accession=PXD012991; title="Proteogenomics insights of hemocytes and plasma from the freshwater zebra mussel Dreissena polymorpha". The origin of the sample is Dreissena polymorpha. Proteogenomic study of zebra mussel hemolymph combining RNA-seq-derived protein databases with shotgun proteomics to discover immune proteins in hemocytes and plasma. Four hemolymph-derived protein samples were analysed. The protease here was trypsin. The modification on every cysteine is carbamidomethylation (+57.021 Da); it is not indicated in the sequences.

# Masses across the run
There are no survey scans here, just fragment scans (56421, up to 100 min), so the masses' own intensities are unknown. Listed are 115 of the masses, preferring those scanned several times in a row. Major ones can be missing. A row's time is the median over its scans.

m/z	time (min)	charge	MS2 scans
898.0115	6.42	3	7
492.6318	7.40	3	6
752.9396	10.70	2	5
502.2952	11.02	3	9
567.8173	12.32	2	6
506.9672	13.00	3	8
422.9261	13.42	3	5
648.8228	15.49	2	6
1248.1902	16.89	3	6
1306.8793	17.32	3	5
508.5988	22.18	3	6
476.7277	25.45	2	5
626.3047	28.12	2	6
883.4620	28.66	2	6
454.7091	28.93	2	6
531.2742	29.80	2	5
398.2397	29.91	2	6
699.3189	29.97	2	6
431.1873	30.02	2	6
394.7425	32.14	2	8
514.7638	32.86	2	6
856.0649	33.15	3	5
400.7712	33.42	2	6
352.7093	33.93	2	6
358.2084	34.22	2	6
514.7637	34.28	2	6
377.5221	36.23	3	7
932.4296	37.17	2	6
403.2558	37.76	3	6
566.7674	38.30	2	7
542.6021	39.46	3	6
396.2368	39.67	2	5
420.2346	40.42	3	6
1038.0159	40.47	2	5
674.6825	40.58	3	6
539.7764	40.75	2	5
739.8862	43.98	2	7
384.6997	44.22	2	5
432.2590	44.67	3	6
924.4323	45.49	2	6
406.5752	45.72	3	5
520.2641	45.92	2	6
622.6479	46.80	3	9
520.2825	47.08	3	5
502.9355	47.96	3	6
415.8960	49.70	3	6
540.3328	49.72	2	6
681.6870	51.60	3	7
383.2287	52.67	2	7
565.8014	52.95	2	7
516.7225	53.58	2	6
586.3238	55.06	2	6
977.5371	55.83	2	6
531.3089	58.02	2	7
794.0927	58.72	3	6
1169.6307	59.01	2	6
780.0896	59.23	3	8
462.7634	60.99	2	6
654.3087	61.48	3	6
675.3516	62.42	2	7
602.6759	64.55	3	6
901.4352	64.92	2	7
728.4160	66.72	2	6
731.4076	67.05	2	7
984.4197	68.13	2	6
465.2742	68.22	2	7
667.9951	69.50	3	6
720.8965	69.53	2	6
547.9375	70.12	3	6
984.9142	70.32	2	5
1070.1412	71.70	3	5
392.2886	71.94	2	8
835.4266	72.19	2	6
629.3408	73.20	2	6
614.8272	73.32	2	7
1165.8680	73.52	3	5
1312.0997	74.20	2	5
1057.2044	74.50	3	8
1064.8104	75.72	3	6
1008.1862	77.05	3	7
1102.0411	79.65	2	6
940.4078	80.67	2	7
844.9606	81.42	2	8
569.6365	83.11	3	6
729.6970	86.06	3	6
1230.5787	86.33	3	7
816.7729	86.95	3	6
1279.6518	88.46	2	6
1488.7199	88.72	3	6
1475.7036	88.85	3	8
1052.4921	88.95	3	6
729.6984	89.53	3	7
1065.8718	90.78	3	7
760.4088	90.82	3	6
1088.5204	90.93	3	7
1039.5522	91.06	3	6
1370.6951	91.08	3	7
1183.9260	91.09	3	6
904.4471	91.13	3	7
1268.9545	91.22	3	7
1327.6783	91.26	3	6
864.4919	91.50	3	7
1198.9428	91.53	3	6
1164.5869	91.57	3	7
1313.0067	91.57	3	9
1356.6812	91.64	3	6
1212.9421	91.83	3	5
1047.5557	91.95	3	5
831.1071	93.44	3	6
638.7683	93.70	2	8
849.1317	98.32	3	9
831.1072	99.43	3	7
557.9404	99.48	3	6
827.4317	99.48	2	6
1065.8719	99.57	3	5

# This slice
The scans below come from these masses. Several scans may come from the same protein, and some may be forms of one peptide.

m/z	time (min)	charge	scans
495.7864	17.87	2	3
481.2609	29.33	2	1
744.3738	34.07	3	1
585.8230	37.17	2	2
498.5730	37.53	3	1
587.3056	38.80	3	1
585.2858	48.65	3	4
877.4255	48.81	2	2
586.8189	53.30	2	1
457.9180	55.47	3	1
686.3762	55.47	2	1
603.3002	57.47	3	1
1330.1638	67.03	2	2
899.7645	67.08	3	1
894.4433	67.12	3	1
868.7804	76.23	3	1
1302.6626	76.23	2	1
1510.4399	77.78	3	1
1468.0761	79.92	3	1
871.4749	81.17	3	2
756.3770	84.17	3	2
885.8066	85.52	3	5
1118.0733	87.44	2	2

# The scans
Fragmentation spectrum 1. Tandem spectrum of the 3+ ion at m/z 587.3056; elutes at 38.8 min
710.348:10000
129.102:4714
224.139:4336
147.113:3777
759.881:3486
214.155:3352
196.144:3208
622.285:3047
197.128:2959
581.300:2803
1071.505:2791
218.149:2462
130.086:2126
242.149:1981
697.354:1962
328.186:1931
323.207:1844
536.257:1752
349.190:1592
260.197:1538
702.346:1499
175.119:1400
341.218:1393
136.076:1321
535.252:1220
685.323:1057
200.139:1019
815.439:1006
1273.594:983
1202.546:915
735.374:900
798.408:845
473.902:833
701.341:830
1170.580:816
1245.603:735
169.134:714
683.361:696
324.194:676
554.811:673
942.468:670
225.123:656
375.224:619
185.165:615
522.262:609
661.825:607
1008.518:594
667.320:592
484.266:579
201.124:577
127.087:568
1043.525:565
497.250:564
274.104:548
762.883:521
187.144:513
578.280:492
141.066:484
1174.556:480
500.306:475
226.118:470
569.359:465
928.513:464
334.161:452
Sequence: QLVPQRDSTLSGEMAK
Confidence: 99%
Interpreted peaks: 710.348 is y13++, 129.102 is y1-H2O, 224.139 is b2-H2O, 147.113 is y1, 759.881 is y14++, 214.155 is a2, 622.285 is y6, 197.128 is internal VP, 581.300 is prec-H2O+++, 218.149 is y2, 130.086 is y1-NH3, 242.149 is b2, 697.354 is b13-H2O++, 323.207 is b3-H2O, 349.190 is y3, 341.218 is b3, 535.252 is y5, 685.323 is internal PQRDST, 200.139 is y2-H2O, 735.374 is y7, 473.902 is y13+++, 701.341 is y13-H2O++, 169.134 is internal VP-CO, 324.194 is b3-NH3, 225.123 is b2-NH3, 661.825 is y12++, 1008.518 is b9-NH3, 201.124 is y2-NH3, 274.104 is internal SGE, 762.883 is b14-H2O++, 226.118 is internal PQ

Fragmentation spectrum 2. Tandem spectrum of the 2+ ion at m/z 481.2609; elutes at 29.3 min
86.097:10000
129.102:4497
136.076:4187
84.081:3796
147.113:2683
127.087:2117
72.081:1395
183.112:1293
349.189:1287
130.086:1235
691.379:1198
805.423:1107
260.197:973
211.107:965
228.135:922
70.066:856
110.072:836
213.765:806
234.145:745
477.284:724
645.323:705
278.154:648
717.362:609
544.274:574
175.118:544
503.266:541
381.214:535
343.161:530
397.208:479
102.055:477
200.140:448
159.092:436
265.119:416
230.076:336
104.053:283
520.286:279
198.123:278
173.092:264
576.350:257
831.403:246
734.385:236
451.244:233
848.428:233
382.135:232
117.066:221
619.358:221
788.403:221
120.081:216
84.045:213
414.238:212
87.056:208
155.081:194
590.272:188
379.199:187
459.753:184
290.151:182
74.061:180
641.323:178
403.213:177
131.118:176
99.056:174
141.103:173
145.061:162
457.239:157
Sequence: LNDVK[Carbamyl]AMK
Confidence: 90%
Interpreted peaks: 86.097 is Imm-L/I, 129.102 is y1-H2O, 84.081 is Imm-K-NH3, 147.113 is y1, 72.081 is Imm-V, 349.189 is y3, 130.086 is y1-NH3, 211.107 is b2-NH3, 228.135 is b2, 278.154 is y2, 717.362 is y6-NH3, 503.266 is y4-NH3, 343.161 is b3, 200.140 is a2, 230.076 is internal ND, 104.053 is Imm-M, 520.286 is y4, 831.403 is y7-NH3, 734.385 is y6, 848.428 is y7, 619.358 is y5, 87.056 is Imm-N, 457.239 is internal DVK[Carbamyl]A

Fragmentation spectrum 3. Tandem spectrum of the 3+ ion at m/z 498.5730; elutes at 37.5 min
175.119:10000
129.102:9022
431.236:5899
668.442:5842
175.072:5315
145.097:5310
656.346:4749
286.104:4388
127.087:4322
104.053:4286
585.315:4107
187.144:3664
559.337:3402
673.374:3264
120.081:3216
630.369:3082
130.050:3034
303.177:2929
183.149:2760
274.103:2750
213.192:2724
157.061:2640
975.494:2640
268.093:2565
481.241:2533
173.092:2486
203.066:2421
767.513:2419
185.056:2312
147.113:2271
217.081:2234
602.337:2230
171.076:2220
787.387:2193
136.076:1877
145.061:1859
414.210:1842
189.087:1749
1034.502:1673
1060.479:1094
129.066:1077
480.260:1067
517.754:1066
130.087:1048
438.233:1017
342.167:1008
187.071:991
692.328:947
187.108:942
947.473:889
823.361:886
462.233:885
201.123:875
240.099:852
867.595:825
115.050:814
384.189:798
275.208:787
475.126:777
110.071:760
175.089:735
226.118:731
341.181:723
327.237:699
Sequence: no peptide assigned

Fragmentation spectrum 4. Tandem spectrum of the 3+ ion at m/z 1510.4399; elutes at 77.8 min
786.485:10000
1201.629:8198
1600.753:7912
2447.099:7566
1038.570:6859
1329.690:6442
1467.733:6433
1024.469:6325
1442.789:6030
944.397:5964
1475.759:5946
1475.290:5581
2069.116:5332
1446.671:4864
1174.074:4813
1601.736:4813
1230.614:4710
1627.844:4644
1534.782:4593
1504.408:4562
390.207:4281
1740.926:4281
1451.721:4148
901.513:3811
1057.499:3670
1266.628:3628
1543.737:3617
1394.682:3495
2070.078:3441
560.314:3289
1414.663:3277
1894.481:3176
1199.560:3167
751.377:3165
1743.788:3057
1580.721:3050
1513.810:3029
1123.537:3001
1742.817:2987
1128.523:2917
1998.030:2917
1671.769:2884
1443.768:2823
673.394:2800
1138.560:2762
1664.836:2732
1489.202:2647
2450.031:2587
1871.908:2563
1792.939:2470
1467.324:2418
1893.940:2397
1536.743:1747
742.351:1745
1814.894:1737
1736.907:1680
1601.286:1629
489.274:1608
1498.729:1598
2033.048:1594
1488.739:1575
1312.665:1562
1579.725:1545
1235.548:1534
Sequence: KHEAFESDLAAHQDRVEQIAAIAQELNALQYHDILAVNTR picked at isotope +1
Confidence: 98%
Interpreted peaks: 786.485 is y7, 1201.629 is y10, 1038.570 is y9, 1329.690 is y11, 1442.789 is y12, 944.397 is b8, 1475.290 is y26++, 2069.116 is y18, 1446.671 is b13-H2O, 1174.074 is b21++, 1230.614 is b22++, 1627.844 is y14, 1534.782 is b28-H2O++, 1504.408 is prec-NH3+++, 390.207 is y3, 1740.926 is y15, 901.513 is y8, 1057.499 is b9, 1543.737 is b28++, 1394.682 is b25++, 2070.078 is b37++, 560.314 is y5, 1199.560 is b11, 1580.721 is b14 13C, 1513.810 is y13, 1128.523 is b10, 1998.030 is y17, 673.394 is y6, 1138.560 is b20++, 1871.908 is b33++, 1792.939 is y32++, 742.351 is b6, 489.274 is y4, 1312.665 is y11-NH3, 1579.725 is b14

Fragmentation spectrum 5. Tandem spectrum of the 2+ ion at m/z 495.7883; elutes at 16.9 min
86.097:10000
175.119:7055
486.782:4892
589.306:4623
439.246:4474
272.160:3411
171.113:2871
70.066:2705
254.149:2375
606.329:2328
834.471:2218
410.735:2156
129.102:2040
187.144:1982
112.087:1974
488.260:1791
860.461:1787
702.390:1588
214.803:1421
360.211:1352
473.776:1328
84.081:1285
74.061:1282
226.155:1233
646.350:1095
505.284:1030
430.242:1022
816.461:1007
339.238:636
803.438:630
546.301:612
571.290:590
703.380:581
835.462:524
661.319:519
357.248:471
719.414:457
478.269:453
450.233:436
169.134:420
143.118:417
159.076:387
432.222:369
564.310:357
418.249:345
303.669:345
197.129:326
Sequence: LGTLTSSRR
Confidence: 99%
Interpreted peaks: 86.097 is Imm-L/I, 175.119 is y1, 486.782 is prec-H2O++, 589.306 is y5-NH3, 439.246 is y8++, 272.160 is b3, 171.113 is b2, 254.149 is b3-H2O, 606.329 is y5, 410.735 is y7++, 112.087 is Imm-R-NH3, 488.260 is y4-NH3, 860.461 is y8-NH3, 702.390 is y6-NH3, 360.211 is y6++, 74.061 is Imm-T, 505.284 is y4, 430.242 is y8-H2O++, 816.461 is b8, 803.438 is y7-NH3, 719.414 is y6, 143.118 is a2, 159.076 is internal GT, 432.222 is internal TSSR, 418.249 is y3, 303.669 is y5++

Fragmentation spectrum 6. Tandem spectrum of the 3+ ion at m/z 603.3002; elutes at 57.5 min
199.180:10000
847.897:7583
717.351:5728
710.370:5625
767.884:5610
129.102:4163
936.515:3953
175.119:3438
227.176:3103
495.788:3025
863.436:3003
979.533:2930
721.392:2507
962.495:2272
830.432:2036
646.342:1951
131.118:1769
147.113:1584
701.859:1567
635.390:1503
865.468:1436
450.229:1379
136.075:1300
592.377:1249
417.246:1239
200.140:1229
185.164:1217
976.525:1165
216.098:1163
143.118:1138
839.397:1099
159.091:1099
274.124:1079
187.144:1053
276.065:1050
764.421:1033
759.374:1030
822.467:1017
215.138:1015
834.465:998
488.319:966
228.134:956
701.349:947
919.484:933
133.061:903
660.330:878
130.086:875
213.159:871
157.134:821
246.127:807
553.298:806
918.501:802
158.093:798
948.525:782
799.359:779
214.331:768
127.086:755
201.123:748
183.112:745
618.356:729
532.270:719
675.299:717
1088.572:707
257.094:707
Sequence: ICDQWDRLGTLTSSR
Confidence: 90%
Interpreted peaks: 847.897 is y14++, 710.370 is y12++, 767.884 is y13++, 175.119 is y1, 495.788 is y9++, 721.392 is y7, 646.342 is y11++, 701.859 is y12-NH3++, 450.229 is y4, 159.091 is Imm-W, 274.124 is b2, 759.374 is y13-NH3++, 834.465 is y8, 246.127 is a2, 553.298 is y10++, 158.093 is y1-NH3, 1088.572 is y10-NH3

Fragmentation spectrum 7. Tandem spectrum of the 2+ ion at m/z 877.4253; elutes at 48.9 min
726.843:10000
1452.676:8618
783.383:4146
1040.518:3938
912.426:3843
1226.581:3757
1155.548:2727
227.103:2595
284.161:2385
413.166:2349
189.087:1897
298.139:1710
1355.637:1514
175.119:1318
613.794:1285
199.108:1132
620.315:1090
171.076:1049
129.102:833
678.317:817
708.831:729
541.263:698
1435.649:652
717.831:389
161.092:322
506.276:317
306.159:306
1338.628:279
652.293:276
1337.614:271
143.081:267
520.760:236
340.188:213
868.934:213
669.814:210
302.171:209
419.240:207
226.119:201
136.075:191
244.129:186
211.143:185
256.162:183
Sequence: STLPEADKEYNSIMR
Confidence: 99%
Interpreted peaks: 726.843 is y12++, 1452.676 is y12, 783.383 is y6, 1040.518 is y8, 912.426 is y7, 1226.581 is y10, 1155.548 is y9, 227.103 is internal PE, 284.161 is b3-H2O, 413.166 is internal PEAD, 189.087 is b2, 298.139 is internal PEA, 1355.637 is y11, 175.119 is y1, 613.794 is y10++, 199.108 is internal PE-CO, 620.315 is y5, 171.076 is b2-H2O, 678.317 is y11++, 541.263 is internal PEADK, 1435.649 is y12-NH3, 717.831 is y12-H2O++, 161.092 is a2, 506.276 is y4, 306.159 is y2, 1338.628 is y11-H2O 13C, 1337.614 is y11-H2O, 520.760 is y8++, 340.188 is internal LPE, 302.171 is b3, 419.240 is y3, 136.075 is Imm-Y, 244.129 is internal DK, 211.143 is internal LP

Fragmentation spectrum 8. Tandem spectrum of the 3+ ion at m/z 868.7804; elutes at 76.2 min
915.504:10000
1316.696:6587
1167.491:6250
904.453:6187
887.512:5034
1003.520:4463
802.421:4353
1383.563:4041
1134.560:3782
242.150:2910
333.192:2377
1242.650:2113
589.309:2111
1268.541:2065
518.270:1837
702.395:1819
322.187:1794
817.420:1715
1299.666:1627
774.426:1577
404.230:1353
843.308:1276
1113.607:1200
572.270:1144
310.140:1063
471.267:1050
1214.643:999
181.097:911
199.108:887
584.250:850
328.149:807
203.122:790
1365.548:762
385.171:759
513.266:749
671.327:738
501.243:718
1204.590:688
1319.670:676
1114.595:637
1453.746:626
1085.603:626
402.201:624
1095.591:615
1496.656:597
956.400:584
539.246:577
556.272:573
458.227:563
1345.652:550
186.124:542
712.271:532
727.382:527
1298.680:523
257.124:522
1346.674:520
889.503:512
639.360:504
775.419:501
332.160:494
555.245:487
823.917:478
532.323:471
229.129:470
Sequence: LSNRPAYLPTEGK[Carbamyl]MVSDIANAWK
Confidence: 90%
Interpreted peaks: 915.504 is b8, 904.453 is y8, 887.512 is a8, 1003.520 is y9, 802.421 is b7, 1134.560 is y10, 333.192 is y2, 1242.650 is b11, 589.309 is y5, 518.270 is y4, 702.395 is y6, 817.420 is y7, 1299.666 is b12, 774.426 is a7, 404.230 is y3, 1113.607 is b10, 310.140 is internal PTE-H2O, 471.267 is b4, 181.097 is internal PT-H2O, 199.108 is internal PT, 328.149 is internal PTE, 385.171 is internal PTEG, 501.243 is y4-NH3, 1453.746 is b13-NH3, 1095.591 is b10-H2O, 556.272 is internal PTEGK[Carbamyl], 1345.652 is y12-NH3, 727.382 is b13-NH3++, 257.124 is internal ANA, 639.360 is b6, 332.160 is internal PAY, 229.129 is internal GK[Carbamyl]

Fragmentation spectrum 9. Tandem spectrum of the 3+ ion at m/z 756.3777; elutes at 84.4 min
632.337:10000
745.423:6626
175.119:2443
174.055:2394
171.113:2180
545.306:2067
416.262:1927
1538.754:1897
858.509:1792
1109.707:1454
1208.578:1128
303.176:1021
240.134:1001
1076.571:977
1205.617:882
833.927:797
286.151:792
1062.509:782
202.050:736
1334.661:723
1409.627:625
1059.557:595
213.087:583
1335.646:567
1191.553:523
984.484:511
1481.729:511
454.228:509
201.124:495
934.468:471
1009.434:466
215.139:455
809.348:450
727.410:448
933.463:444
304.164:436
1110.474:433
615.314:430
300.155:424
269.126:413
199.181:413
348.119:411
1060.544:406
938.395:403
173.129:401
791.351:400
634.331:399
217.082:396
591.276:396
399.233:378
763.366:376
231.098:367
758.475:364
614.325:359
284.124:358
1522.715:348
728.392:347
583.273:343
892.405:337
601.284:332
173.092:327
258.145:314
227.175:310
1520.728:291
Sequence: GLETAEKGFEEW[Dioxidation]LLSELQR
Confidence: 90%
Interpreted peaks: 632.337 is y5, 745.423 is y6, 175.119 is y1, 171.113 is b2, 545.306 is y4, 416.262 is y3, 1538.754 is y12, 858.509 is y7, 303.176 is y2, 240.134 is internal EK-H2O, 1076.571 is y8, 1205.617 is y9, 833.927 is y13++, 286.151 is y2-NH3, 1062.509 is b10, 1334.661 is y10, 1409.627 is b12, 1059.557 is y8-NH3, 213.087 is internal ET-H2O, 1191.553 is b11, 984.484 is y16++, 1481.729 is y11, 454.228 is b5-H2O, 201.124 is internal LS, 934.468 is b9 13C, 727.410 is y6-H2O, 933.463 is b9, 615.314 is y5-NH3, 300.155 is b3, 199.181 is internal LL-CO, 348.119 is internal EW[Dioxidation], 173.129 is internal LS-CO, 217.082 is internal SE, 399.233 is y3-NH3, 231.098 is internal ET, 614.325 is y5-H2O, 1522.715 is b13, 728.392 is y6-NH3, 583.273 is b6-H2O, 601.284 is b6, 173.092 is internal TA, 258.145 is internal EK, 227.175 is internal LL, 1520.728 is y12-H2O

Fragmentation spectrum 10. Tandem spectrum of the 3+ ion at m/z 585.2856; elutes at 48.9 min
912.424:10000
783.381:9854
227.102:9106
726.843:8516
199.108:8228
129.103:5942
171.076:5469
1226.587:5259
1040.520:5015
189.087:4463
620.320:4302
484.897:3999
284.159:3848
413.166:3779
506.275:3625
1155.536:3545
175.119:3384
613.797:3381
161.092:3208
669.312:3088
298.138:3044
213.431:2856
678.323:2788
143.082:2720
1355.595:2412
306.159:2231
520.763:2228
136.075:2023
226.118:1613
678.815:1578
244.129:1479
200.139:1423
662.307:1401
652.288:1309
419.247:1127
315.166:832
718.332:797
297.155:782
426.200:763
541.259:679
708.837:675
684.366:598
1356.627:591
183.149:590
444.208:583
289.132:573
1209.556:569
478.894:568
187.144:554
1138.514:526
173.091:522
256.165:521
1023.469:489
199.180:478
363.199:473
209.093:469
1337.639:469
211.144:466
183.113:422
Same neutral mass as scan 7, in a different charge state and at about the same time. The peaks in common include scan 7's y7, y8, y8++, y9, y10, y10++, y11++ and y12++.
Sequence: STLPEADKEYNSIMR
Confidence: 99%
Interpreted peaks: 912.424 is y7, 783.381 is y6, 227.102 is internal PE, 726.843 is y12++, 199.108 is internal PE-CO, 171.076 is b2-H2O, 1226.587 is y10, 1040.520 is y8, 189.087 is b2, 620.320 is y5, 484.897 is y12+++, 284.159 is b3-H2O, 413.166 is internal PEAD, 506.275 is y4, 1155.536 is y9, 175.119 is y1, 613.797 is y10++, 161.092 is a2, 669.312 is y11-H2O++, 298.138 is internal PEA, 678.323 is y11++, 306.159 is y2, 520.763 is y8++, 136.075 is Imm-Y, 244.129 is internal DK, 419.247 is y3, 315.166 is internal ADK, 718.332 is y12-NH3++, 541.259 is internal PEADK, 183.149 is internal LP-CO, 444.208 is internal EADK, 289.132 is y2-NH3, 1209.556 is y10-NH3, 1138.514 is y9-NH3, 209.093 is internal PE-H2O, 211.144 is internal LP

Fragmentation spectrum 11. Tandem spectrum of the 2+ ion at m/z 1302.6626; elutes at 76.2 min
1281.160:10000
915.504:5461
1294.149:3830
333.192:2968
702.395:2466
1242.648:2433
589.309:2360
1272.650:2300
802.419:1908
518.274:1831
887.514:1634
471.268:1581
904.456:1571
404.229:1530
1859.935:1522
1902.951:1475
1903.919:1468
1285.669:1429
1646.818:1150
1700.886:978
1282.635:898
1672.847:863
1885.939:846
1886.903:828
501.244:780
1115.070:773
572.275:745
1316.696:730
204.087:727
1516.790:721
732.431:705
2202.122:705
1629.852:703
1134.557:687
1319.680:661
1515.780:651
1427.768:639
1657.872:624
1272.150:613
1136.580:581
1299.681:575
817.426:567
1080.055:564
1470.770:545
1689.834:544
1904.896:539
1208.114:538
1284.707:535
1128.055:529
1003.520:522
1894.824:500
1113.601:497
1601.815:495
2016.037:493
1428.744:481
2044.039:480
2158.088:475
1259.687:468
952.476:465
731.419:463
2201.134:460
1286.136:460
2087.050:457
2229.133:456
The same neutral mass as scan 8, at another charge and at about the same time. The peaks in common include that scan's y3, y4, y5, y6, y7, y8, y9 and y10.
Sequence: LSNRPAYLPTEGK[Carbamyl]MVSDIANAWK
Confidence: 90%
Interpreted peaks: 915.504 is b8, 1294.149 is prec-NH3++, 333.192 is y2, 702.395 is y6, 1242.648 is b11, 589.309 is y5, 802.419 is b7, 518.274 is y4, 887.514 is a8, 471.268 is b4, 904.456 is y8, 404.229 is y3, 1902.951 is b17, 1700.886 is b15, 1282.635 is b12-NH3, 1885.939 is b17-NH3, 501.244 is y4-NH3, 572.275 is y5-NH3, 2202.122 is b20 13C, 1134.557 is y10, 1136.580 is b21++, 1299.681 is b12, 817.426 is y7, 1470.770 is b13, 1689.834 is y15, 1128.055 is b21-NH3++, 1003.520 is y9, 1113.601 is b10, 1601.815 is b14, 2016.037 is b18, 2201.134 is b20, 2087.050 is b19

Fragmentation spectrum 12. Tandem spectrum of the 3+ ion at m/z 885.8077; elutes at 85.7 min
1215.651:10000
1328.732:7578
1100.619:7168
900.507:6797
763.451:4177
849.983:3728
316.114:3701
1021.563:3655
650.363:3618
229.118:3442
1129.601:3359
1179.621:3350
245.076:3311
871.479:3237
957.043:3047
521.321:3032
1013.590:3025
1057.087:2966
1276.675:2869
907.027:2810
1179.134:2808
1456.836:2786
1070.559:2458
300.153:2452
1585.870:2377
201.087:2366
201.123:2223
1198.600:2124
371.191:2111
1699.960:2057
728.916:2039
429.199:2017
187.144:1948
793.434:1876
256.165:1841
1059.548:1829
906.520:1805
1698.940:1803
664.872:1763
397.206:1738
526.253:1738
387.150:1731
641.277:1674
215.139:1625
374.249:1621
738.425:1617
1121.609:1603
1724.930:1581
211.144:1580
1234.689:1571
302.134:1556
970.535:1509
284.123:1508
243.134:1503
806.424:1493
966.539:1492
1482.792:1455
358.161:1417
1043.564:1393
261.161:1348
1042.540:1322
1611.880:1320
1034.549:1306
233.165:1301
Sequence: unidentified

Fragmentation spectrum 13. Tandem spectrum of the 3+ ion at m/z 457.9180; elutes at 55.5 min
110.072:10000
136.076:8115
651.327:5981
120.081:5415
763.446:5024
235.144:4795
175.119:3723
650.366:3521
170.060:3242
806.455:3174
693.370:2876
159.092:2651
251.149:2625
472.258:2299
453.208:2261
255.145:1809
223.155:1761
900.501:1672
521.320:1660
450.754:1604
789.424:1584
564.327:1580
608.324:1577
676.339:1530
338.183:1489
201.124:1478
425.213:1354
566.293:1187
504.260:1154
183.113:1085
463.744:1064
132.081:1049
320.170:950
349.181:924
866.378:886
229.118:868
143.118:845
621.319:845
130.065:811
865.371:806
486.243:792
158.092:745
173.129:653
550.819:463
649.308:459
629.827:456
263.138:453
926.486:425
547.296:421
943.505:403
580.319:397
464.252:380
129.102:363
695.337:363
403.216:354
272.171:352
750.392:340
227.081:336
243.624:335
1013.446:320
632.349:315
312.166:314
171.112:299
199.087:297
Sequence: IDSLHLEFAK[Carbamyl]R
Confidence: 85%
Interpreted peaks: 110.072 is Imm-H, 120.081 is Imm-F, 175.119 is y1, 806.455 is y6, 693.370 is y5, 472.258 is y7++, 453.208 is internal DSLH, 789.424 is y6-NH3, 564.327 is y4, 676.339 is y5-NH3, 338.183 is y5-H2O++, 201.124 is a2, 566.293 is b5, 463.744 is y7-NH3++, 229.118 is b2, 621.319 is y10-NH3++, 158.092 is y1-NH3, 629.827 is y10++, 926.486 is y7-NH3, 547.296 is y4-NH3, 943.505 is y7

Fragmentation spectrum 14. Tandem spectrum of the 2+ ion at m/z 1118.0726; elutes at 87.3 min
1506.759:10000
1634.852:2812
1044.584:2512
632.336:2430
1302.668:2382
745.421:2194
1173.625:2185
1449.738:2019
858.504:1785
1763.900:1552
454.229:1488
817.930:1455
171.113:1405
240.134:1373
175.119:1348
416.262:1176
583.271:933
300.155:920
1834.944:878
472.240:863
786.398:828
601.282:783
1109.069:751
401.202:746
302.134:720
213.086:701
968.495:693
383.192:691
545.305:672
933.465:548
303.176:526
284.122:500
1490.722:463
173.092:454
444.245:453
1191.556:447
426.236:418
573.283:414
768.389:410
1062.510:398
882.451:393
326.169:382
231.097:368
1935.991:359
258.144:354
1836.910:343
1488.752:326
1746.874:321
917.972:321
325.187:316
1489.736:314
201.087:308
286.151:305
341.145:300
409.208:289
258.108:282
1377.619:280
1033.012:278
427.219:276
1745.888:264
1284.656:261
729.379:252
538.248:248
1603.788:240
Against scan 9, the neutral mass is about 31.98 Da lighter. The peaks in common include scan 9's b11, y1, y2, y3, y4, y5, y6 and y7. Moved by the same mass: that scan's b12 to 1377.619, b13 to 1490.722, y8 to 1044.584, y9 to 1173.625, y10 to 1302.668.
Sequence: GLETAEKGFEEWLLSELQR
Confidence: 99%
Interpreted peaks: 1506.759 is y12, 1634.852 is y13, 1044.584 is y8, 632.336 is y5, 1302.668 is y10, 745.421 is y6, 1173.625 is y9, 1449.738 is y11, 858.504 is y7, 1763.900 is y14, 454.229 is b5-H2O, 817.930 is y13++, 171.113 is b2, 240.134 is internal EK-H2O, 175.119 is y1, 416.262 is y3, 583.271 is b6-H2O, 300.155 is b3, 1834.944 is y15, 472.240 is b5, 786.398 is b8, 601.282 is b6, 1109.069 is prec-H2O++, 401.202 is b4, 302.134 is internal ETA, 213.086 is internal ET-H2O, 968.495 is y16++, 383.192 is b4-H2O, 545.305 is y4, 933.465 is b9, 303.176 is y2, 284.122 is internal ETA-H2O, 1490.722 is b13, 173.092 is internal TA, 444.245 is a5, 1191.556 is b11, 768.389 is b8-H2O, 1062.510 is b10, 882.451 is y14++, 231.097 is internal ET, 1935.991 is y16, 258.144 is internal EK, 1488.752 is y12-H2O, 1746.874 is y14-NH3, 917.972 is y15++, 1489.736 is y12-NH3, 201.087 is internal AE, 286.151 is y2-NH3, 1377.619 is b12, 1033.012 is y17++, 1745.888 is y14-H2O, 1284.656 is y10-H2O, 729.379 is b7, 1603.788 is b14

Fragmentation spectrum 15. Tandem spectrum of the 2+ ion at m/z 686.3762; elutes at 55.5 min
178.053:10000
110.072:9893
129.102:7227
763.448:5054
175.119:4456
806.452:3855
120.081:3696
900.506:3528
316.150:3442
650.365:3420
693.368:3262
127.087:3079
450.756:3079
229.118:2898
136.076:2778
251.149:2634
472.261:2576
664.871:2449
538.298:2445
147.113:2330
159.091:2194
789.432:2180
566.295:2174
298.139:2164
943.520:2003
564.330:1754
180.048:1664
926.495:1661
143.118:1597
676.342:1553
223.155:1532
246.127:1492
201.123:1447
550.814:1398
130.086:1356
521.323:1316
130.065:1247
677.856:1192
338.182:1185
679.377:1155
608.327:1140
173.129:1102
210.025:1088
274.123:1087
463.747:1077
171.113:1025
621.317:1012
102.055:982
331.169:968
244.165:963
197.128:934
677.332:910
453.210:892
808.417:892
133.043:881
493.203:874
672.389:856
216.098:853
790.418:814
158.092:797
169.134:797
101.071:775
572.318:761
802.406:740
The same neutral mass as scan 13, at another charge and at about the same time. The peaks in common include that scan's b2, b5, y1, y4, y5, y6, y7 and y7++.
Sequence: IDSLHLEFAK[Carbamyl]R
Confidence: 90%
Interpreted peaks: 110.072 is Imm-H, 175.119 is y1, 806.452 is y6, 120.081 is Imm-F, 316.150 is b3, 693.368 is y5, 229.118 is b2, 251.149 is internal LH, 472.261 is y7++, 538.298 is a5, 789.432 is y6-NH3, 566.295 is b5, 298.139 is b3-H2O, 943.520 is y7, 564.330 is y4, 926.495 is y7-NH3, 676.342 is y5-NH3, 223.155 is internal LH-CO, 201.123 is a2, 677.856 is prec-NH3++, 338.182 is y5-H2O++, 679.377 is b6, 463.747 is y7-NH3++, 621.317 is y10-NH3++, 102.055 is Imm-E, 453.210 is internal DSLH, 808.417 is b7, 790.418 is b7-H2O, 158.092 is y1-NH3, 572.318 is y9++

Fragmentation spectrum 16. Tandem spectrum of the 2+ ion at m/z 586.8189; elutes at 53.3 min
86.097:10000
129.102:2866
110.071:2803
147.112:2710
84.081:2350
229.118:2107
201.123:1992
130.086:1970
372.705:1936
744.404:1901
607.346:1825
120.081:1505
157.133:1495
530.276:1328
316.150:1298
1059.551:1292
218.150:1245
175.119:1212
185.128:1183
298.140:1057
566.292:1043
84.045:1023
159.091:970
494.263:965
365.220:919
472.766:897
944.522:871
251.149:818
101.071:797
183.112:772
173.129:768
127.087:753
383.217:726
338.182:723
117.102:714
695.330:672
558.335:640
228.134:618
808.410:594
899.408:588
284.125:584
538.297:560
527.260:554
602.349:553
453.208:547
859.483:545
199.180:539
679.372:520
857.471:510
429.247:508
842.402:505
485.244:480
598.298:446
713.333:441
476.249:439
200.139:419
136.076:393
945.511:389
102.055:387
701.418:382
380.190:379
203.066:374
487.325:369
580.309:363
Compared with scan 13, the neutral mass is about 199.11 Da lighter. Recurring here: that scan's b2 and b5. Shifted by that mass, divided by the ion's charge: scan 13's y4 to 365.220 (y3 here), y5 to 494.263 (y4 here), y6 to 607.346 (y5 here), y7 to 744.404 (y6 here), y7++ to 372.705 (y6++ here).
Sequence: IDSLHLEFAK
Confidence: 99%
Interpreted peaks: 86.097 is Imm-L/I, 129.102 is y1-H2O, 110.071 is Imm-H, 147.112 is y1, 84.081 is Imm-K-NH3, 229.118 is b2, 201.123 is a2, 130.086 is y1-NH3, 372.705 is y6++, 744.404 is y6, 607.346 is y5, 120.081 is Imm-F, 530.276 is y9++, 316.150 is b3, 1059.551 is y9, 218.150 is y2, 298.140 is b3-H2O, 566.292 is b5, 84.045 is Imm-E-H2O, 494.263 is y4, 365.220 is y3, 472.766 is y8++, 944.522 is y8, 251.149 is internal LH, 338.182 is internal SLH, 808.410 is b7, 538.297 is a5, 527.260 is internal HLEF, 453.208 is internal DSLH, 679.372 is b6, 429.247 is y7++, 476.249 is y4-H2O, 200.139 is y2-H2O, 102.055 is Imm-E, 380.190 is internal HLE, 203.066 is internal DS

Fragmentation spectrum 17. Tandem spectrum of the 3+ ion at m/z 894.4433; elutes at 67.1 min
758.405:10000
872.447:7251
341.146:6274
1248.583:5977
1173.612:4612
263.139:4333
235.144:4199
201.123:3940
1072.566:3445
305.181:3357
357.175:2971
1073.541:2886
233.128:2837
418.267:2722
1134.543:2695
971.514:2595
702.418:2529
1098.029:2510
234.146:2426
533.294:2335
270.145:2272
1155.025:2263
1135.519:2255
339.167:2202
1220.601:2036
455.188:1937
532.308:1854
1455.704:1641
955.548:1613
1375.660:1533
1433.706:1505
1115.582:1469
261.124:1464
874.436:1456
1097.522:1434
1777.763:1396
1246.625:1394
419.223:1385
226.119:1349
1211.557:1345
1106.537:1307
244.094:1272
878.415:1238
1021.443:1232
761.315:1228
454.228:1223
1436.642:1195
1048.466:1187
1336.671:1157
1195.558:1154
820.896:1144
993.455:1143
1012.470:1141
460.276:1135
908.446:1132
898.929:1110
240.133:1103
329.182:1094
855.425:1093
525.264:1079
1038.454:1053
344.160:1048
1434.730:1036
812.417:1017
Sequence: LSSSIGINNPENPYTTVNPQDIASK with a sodium ion in place of a proton (+21.982 Da) (unlocalised)
Confidence: 90%
Interpreted peaks: 758.405 is y7, 872.447 is y8, 341.146 is internal PQD, 1248.583 is b12, 1173.612 is y11, 201.123 is b2, 1072.566 is y10, 305.181 is y3, 357.175 is b4-H2O, 233.128 is internal PY-CO, 418.267 is y4, 1134.543 is b11, 971.514 is y9, 1098.029 is y20++ 13C, 234.146 is y2, 533.294 is y5, 270.145 is b3-H2O, 455.188 is internal NPQD, 261.124 is internal PY, 1097.522 is y20++, 226.119 is internal PQ, 244.094 is internal QD, 454.228 is internal PQDI, 1336.671 is y12, 1012.470 is y18++, 855.425 is y8-NH3, 525.264 is internal PQDIA

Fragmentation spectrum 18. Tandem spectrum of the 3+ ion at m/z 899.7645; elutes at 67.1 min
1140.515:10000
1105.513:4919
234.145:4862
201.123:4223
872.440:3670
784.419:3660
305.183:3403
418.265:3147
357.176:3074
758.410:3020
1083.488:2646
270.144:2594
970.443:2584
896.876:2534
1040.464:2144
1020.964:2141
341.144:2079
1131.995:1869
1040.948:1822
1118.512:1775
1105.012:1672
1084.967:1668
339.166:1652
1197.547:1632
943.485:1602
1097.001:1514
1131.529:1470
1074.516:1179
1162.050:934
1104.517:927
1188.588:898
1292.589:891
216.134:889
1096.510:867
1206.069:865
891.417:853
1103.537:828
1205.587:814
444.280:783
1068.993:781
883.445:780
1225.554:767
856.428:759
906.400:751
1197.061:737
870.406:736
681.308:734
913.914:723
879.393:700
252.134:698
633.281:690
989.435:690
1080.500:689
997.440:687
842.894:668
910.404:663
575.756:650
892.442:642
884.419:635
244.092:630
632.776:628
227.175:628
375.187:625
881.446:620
Sequence: LSSSIGINNPENPYTTVNPQDIASK with a potassium ion in place of a proton (+37.956 Da) (unlocalised)
Confidence: 40%
Interpreted peaks: 1105.513 is y20++, 234.145 is y2, 201.123 is b2, 872.440 is y8, 305.183 is y3, 418.265 is y4, 357.176 is b4-H2O, 758.410 is y7, 270.144 is b3-H2O, 341.144 is internal PQD, 1097.001 is y20-NH3++, 1162.050 is y21++, 1292.589 is y24++, 216.134 is y2-H2O, 1096.510 is y20-H2O++, 1205.587 is y22++, 906.400 is y16++, 1197.061 is y22-NH3++, 375.187 is b4

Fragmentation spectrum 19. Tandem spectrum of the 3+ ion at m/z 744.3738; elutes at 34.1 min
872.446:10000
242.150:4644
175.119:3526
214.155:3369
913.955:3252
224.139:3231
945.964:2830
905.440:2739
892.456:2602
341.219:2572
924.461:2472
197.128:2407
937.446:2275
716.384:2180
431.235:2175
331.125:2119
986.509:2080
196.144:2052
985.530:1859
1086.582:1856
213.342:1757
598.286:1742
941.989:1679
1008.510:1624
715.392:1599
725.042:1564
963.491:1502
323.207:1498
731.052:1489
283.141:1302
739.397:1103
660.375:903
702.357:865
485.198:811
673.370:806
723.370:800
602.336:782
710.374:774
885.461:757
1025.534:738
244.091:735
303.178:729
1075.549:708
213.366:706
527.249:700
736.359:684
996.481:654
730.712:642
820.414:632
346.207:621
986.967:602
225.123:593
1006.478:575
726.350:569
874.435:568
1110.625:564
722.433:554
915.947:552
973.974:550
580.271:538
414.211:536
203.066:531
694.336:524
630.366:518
Relative to scan 1, the neutral mass is about 471.20 Da heavier. The peaks in common include that scan's b2 and b3. Moved by the same mass, divided by the ion's charge: scan 1's y3 to 820.414 (y6 here), y5 to 1006.478 (y8 here), y13++ to 945.964 (y16++ here).
Sequence: QLVPQRDSTLSGEM[Oxidation]AK[Carbamyl]QQR
Confidence: 90%
Interpreted peaks: 242.150 is b2, 175.119 is y1, 214.155 is a2, 913.955 is y16-CH4SO++, 224.139 is b2-H2O, 945.964 is y16++, 341.219 is b3, 937.446 is y16-NH3++, 431.235 is y3, 1008.510 is b9-NH3, 323.207 is b3-H2O, 673.370 is y5, 602.336 is y4, 885.461 is y7-CH4SO, 1025.534 is b9, 303.178 is y2, 820.414 is y6, 986.967 is y17-NH3++, 225.123 is b2-NH3, 1006.478 is y8, 722.433 is b6, 414.211 is y3-NH3

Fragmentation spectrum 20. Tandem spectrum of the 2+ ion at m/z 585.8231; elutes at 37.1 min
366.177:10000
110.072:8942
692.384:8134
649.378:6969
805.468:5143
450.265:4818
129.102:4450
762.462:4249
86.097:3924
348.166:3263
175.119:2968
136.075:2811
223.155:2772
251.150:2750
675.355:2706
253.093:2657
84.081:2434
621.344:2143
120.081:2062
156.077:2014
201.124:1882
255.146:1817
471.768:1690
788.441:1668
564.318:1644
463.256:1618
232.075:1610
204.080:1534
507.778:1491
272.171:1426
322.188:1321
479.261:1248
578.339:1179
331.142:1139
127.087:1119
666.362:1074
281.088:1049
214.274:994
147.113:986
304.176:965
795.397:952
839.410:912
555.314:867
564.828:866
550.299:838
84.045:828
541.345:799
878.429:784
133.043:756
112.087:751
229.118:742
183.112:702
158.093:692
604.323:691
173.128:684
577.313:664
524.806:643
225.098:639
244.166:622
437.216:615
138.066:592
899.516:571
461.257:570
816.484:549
Sequence: LDHLAQK[Carbamyl]FR
Confidence: 85%
Interpreted peaks: 366.177 is b3, 110.072 is Imm-H, 692.384 is y5, 805.468 is y6, 86.097 is Imm-L/I, 348.166 is b3-H2O, 175.119 is y1, 223.155 is internal HL-CO, 251.150 is internal HL, 675.355 is y5-NH3, 253.093 is internal DH, 621.344 is y4, 120.081 is Imm-F, 201.124 is a2, 471.768 is y7++, 788.441 is y6-NH3, 463.256 is y7-NH3++, 322.188 is y2, 479.261 is b4, 304.176 is y2-H2O, 550.299 is b5, 84.045 is Imm-Q-NH3, 112.087 is Imm-R-NH3, 229.118 is b2, 158.093 is y1-NH3, 604.323 is y4-NH3, 577.313 is prec-NH3++, 225.098 is internal DH-CO, 437.216 is internal DHLA

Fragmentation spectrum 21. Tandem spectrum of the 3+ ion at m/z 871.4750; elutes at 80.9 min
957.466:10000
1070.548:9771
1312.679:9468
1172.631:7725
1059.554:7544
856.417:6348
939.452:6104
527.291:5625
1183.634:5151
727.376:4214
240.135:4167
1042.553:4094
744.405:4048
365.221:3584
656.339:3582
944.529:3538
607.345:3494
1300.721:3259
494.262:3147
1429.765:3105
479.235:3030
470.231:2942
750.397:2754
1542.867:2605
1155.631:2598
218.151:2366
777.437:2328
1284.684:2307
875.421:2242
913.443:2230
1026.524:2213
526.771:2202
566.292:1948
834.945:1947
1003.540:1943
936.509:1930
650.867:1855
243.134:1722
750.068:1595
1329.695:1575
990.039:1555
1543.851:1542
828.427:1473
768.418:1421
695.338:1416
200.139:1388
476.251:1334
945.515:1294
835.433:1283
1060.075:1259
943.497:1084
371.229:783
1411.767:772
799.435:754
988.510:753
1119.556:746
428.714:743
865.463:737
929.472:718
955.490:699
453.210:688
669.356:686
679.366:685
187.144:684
Against scan 16, this peptide measures about 1439.78 Da heavier. Shared peaks include scan 16's y2, y3, y4, y5, y6, y8 and y9.
Sequence: RAALDEAETILEKIDSLHLEFAK
Confidence: 90%
Interpreted peaks: 957.466 is b9, 1070.548 is b10, 1312.679 is b12, 1172.631 is y10, 1059.554 is y9, 856.417 is b8, 939.452 is b9-H2O, 527.291 is b5, 1183.634 is b11, 727.376 is b7, 1042.553 is a10, 744.405 is y6, 365.221 is y3, 656.339 is b6, 944.529 is y8, 607.345 is y5, 1300.721 is y11, 494.262 is y4, 1429.765 is y12, 479.235 is b9++, 470.231 is b9-H2O++, 1542.867 is y13, 218.151 is y2, 777.437 is b14++, 1284.684 is a12, 526.771 is b10-H2O++, 834.945 is b15++, 1003.540 is b18++, 650.867 is y11++, 243.134 is internal LE, 828.427 is a8, 768.418 is b14-H2O++, 200.139 is y2-H2O, 476.251 is y4-H2O, 1060.075 is b19++, 371.229 is internal LEK, 1411.767 is y12-H2O, 428.714 is b8++, 865.463 is prec-H2O+++, 929.472 is a9, 453.210 is internal DSLH

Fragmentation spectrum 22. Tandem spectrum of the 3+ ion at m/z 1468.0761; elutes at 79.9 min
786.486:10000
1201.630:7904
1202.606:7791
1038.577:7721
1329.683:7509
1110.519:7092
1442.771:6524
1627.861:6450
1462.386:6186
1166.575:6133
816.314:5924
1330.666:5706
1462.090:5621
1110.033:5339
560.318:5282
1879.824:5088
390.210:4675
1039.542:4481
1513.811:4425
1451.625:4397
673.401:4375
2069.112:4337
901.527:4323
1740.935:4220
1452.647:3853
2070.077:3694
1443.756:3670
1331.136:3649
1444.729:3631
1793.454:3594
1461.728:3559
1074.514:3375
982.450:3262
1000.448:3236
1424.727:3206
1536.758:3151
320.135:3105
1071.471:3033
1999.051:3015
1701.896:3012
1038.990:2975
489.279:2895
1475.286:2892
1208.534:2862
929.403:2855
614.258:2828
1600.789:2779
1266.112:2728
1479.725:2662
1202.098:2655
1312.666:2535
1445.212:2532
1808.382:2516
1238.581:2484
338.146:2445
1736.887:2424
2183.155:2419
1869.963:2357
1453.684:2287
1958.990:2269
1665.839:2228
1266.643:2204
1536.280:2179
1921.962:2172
Sequence: HEAFESDLAAHQDRVEQIAAIAQ[Deamidated]ELNALQYHDILAVNTR picked at isotope +1
Confidence: 55%
Next best: HEAFESDLAAHQDRVEQIAAIAQELN[Deamidated]ALQYHDILAVNTR picked at isotope +1 (confidence 20%); HEAFESDLAAHQDRVEQIAAIAQELNALQYHDILAVNTR picked at isotope +2 (confidence 15%)
Deamidation and a 13C precursor both add about 1 Da.
Interpreted peaks for the first candidate: 786.486 is y7, 1201.630 is y10, 1202.606 is b22++ 13C, 1038.577 is y9, 1329.683 is y11, 1442.771 is y12, 1627.861 is y14, 1166.575 is b21++, 816.314 is b7, 1110.033 is b20++, 560.318 is y5, 390.210 is y3, 1513.811 is y13, 1451.625 is b13, 673.401 is y6, 901.527 is y8, 1740.935 is y15, 2070.077 is y18, 1331.136 is b24++, 1793.454 is y32++, 1461.728 is prec-H2O+++, 1074.514 is b19++, 982.450 is b17++, 1000.448 is b9, 1536.758 is b28++, 320.135 is b3-H2O, 1071.471 is b10, 1999.051 is y17, 1038.990 is b18++, 489.279 is y4, 1208.534 is b11, 929.403 is b8, 614.258 is b5, 1600.789 is b29++, 1202.098 is b22++, 1312.666 is y11-NH3, 1808.382 is b32++, 338.146 is b3, 1736.887 is y31++, 2183.155 is y19, 1869.963 is y16, 1958.990 is y35++, 1665.839 is y29++

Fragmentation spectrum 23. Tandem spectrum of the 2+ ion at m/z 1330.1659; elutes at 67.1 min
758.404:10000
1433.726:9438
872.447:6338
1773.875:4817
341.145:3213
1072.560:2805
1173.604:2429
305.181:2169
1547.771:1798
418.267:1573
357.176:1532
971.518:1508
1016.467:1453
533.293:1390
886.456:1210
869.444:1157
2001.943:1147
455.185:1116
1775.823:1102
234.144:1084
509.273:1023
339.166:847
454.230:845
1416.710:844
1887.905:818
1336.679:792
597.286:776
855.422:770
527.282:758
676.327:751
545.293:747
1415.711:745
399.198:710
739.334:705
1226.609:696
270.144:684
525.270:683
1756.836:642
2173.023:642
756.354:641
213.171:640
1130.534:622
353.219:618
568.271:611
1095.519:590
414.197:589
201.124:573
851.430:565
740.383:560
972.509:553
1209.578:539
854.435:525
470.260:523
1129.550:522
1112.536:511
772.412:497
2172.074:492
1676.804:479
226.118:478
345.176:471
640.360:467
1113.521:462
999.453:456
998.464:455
Against scan 17, this peptide measures about 21.99 Da lighter. Recurring here: that scan's y4, y5, y7, y8, y9, y10, y11 and y12. Moved by the same mass: scan 17's b12 to 1226.609.
Sequence: LSSSIGINNPENPYTTVNPQDIASK
Confidence: 99%
Interpreted peaks: 758.404 is y7, 1433.726 is y13, 872.447 is y8, 1773.875 is y16, 341.145 is internal NPE, 1072.560 is y10, 1173.604 is y11, 305.181 is y3, 1547.771 is y14, 418.267 is y4, 357.176 is b4-H2O, 971.518 is y9, 533.293 is y5, 886.456 is b9, 869.444 is b9-NH3, 2001.943 is y18, 455.185 is internal NNPE, 234.144 is y2, 454.230 is internal PQDI, 1416.710 is y13-NH3, 1887.905 is y17, 1336.679 is y12, 855.422 is y8-NH3, 527.282 is b6-H2O, 676.327 is internal PYTTVN, 545.293 is b6, 1415.711 is y13-H2O, 399.198 is internal GINN, 1226.609 is b12, 270.144 is b3-H2O, 525.270 is internal PQDIA, 1756.836 is y16-NH3, 1095.519 is b11-NH3, 201.124 is b2, 740.383 is y7-H2O, 1209.578 is b12-NH3, 854.435 is y8-H2O, 470.260 is b5-H2O, 772.412 is b8, 2172.074 is y20, 1676.804 is y15, 226.118 is internal PQ, 345.176 is internal SSIG, 640.360 is b7-H2O

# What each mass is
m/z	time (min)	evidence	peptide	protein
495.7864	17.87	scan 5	LGTLTSSRR	F-actin cross-linking protein (A0A9D4KXE1)
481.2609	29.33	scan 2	LNDVK[Carbamyl]AMK	F-actin cross-linking protein (A0A9D4KXE1)
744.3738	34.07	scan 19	QLVPQRDSTLSGEM[Oxidation]AK[Carbamyl]QQR	F-actin cross-linking protein (A0A9D4KXE1)
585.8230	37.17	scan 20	LDHLAQK[Carbamyl]FR	F-actin cross-linking protein (A0A9D4KXE1)
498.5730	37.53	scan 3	unknown	-
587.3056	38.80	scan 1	QLVPQRDSTLSGEMAK	F-actin cross-linking protein (A0A9D4KXE1)
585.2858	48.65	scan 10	STLPEADKEYNSIMR	F-actin cross-linking protein (A0A9D4KXE1)
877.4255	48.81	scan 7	STLPEADKEYNSIMR	F-actin cross-linking protein (A0A9D4KXE1)
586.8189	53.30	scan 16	IDSLHLEFAK	F-actin cross-linking protein (A0A9D4KXE1)
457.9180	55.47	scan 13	IDSLHLEFAK[Carbamyl]R	F-actin cross-linking protein (A0A9D4KXE1)
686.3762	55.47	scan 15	IDSLHLEFAK[Carbamyl]R	F-actin cross-linking protein (A0A9D4KXE1)
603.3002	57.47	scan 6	ICDQWDRLGTLTSSR	F-actin cross-linking protein (A0A9D4KXE1)
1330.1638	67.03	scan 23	LSSSIGINNPENPYTTVNPQDIASK	F-actin cross-linking protein (A0A9D4KXE1)
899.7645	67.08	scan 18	LSSSIGINNPENPYTTVNPQDIASK with a potassium ion in place of a proton (+37.956 Da); the site is not settled (only a guess)	F-actin cross-linking protein (A0A9D4KXE1), if the peptide is right
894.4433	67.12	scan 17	LSSSIGINNPENPYTTVNPQDIASK and a sodium ion in place of a proton (+21.982 Da), position not fixed by the fragments	F-actin cross-linking protein (A0A9D4KXE1)
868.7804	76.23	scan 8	LSNRPAYLPTEGK[Carbamyl]MVSDIANAWK	F-actin cross-linking protein (A0A9D4KXE1)
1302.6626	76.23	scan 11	LSNRPAYLPTEGK[Carbamyl]MVSDIANAWK	F-actin cross-linking protein (A0A9D4KXE1)
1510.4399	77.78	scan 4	KHEAFESDLAAHQDRVEQIAAIAQELNALQYHDILAVNTR picked at isotope +1	F-actin cross-linking protein (A0A9D4KXE1)
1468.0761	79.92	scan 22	HEAFESDLAAHQDRVEQIAAIAQ[Deamidated]ELNALQYHDILAVNTR picked at isotope +1 (uncertain)	F-actin cross-linking protein (A0A9D4KXE1)
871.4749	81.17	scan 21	RAALDEAETILEKIDSLHLEFAK	F-actin cross-linking protein (A0A9D4KXE1)
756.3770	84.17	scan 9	GLETAEKGFEEW[Dioxidation]LLSELQR	F-actin cross-linking protein (A0A9D4KXE1)
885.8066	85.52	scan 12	unknown	-
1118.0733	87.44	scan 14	GLETAEKGFEEWLLSELQR	F-actin cross-linking protein (A0A9D4KXE1)

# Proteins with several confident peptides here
- Scans 1, 2, 4, 5, 6, 7, 8, 9, 10, 11, 13, 14, 15, 16, 17, 19, 20, 21, 22 and 23: 15 peptides of F-actin cross-linking protein (DPMN_090261, A0A9D4KXE1). These scans cover residues 346-387, 391-399, 426-433, 435-474, 478-516, 555-569, 577-601 and 607-625 of its 927 residues. Scan 18 may belong here too.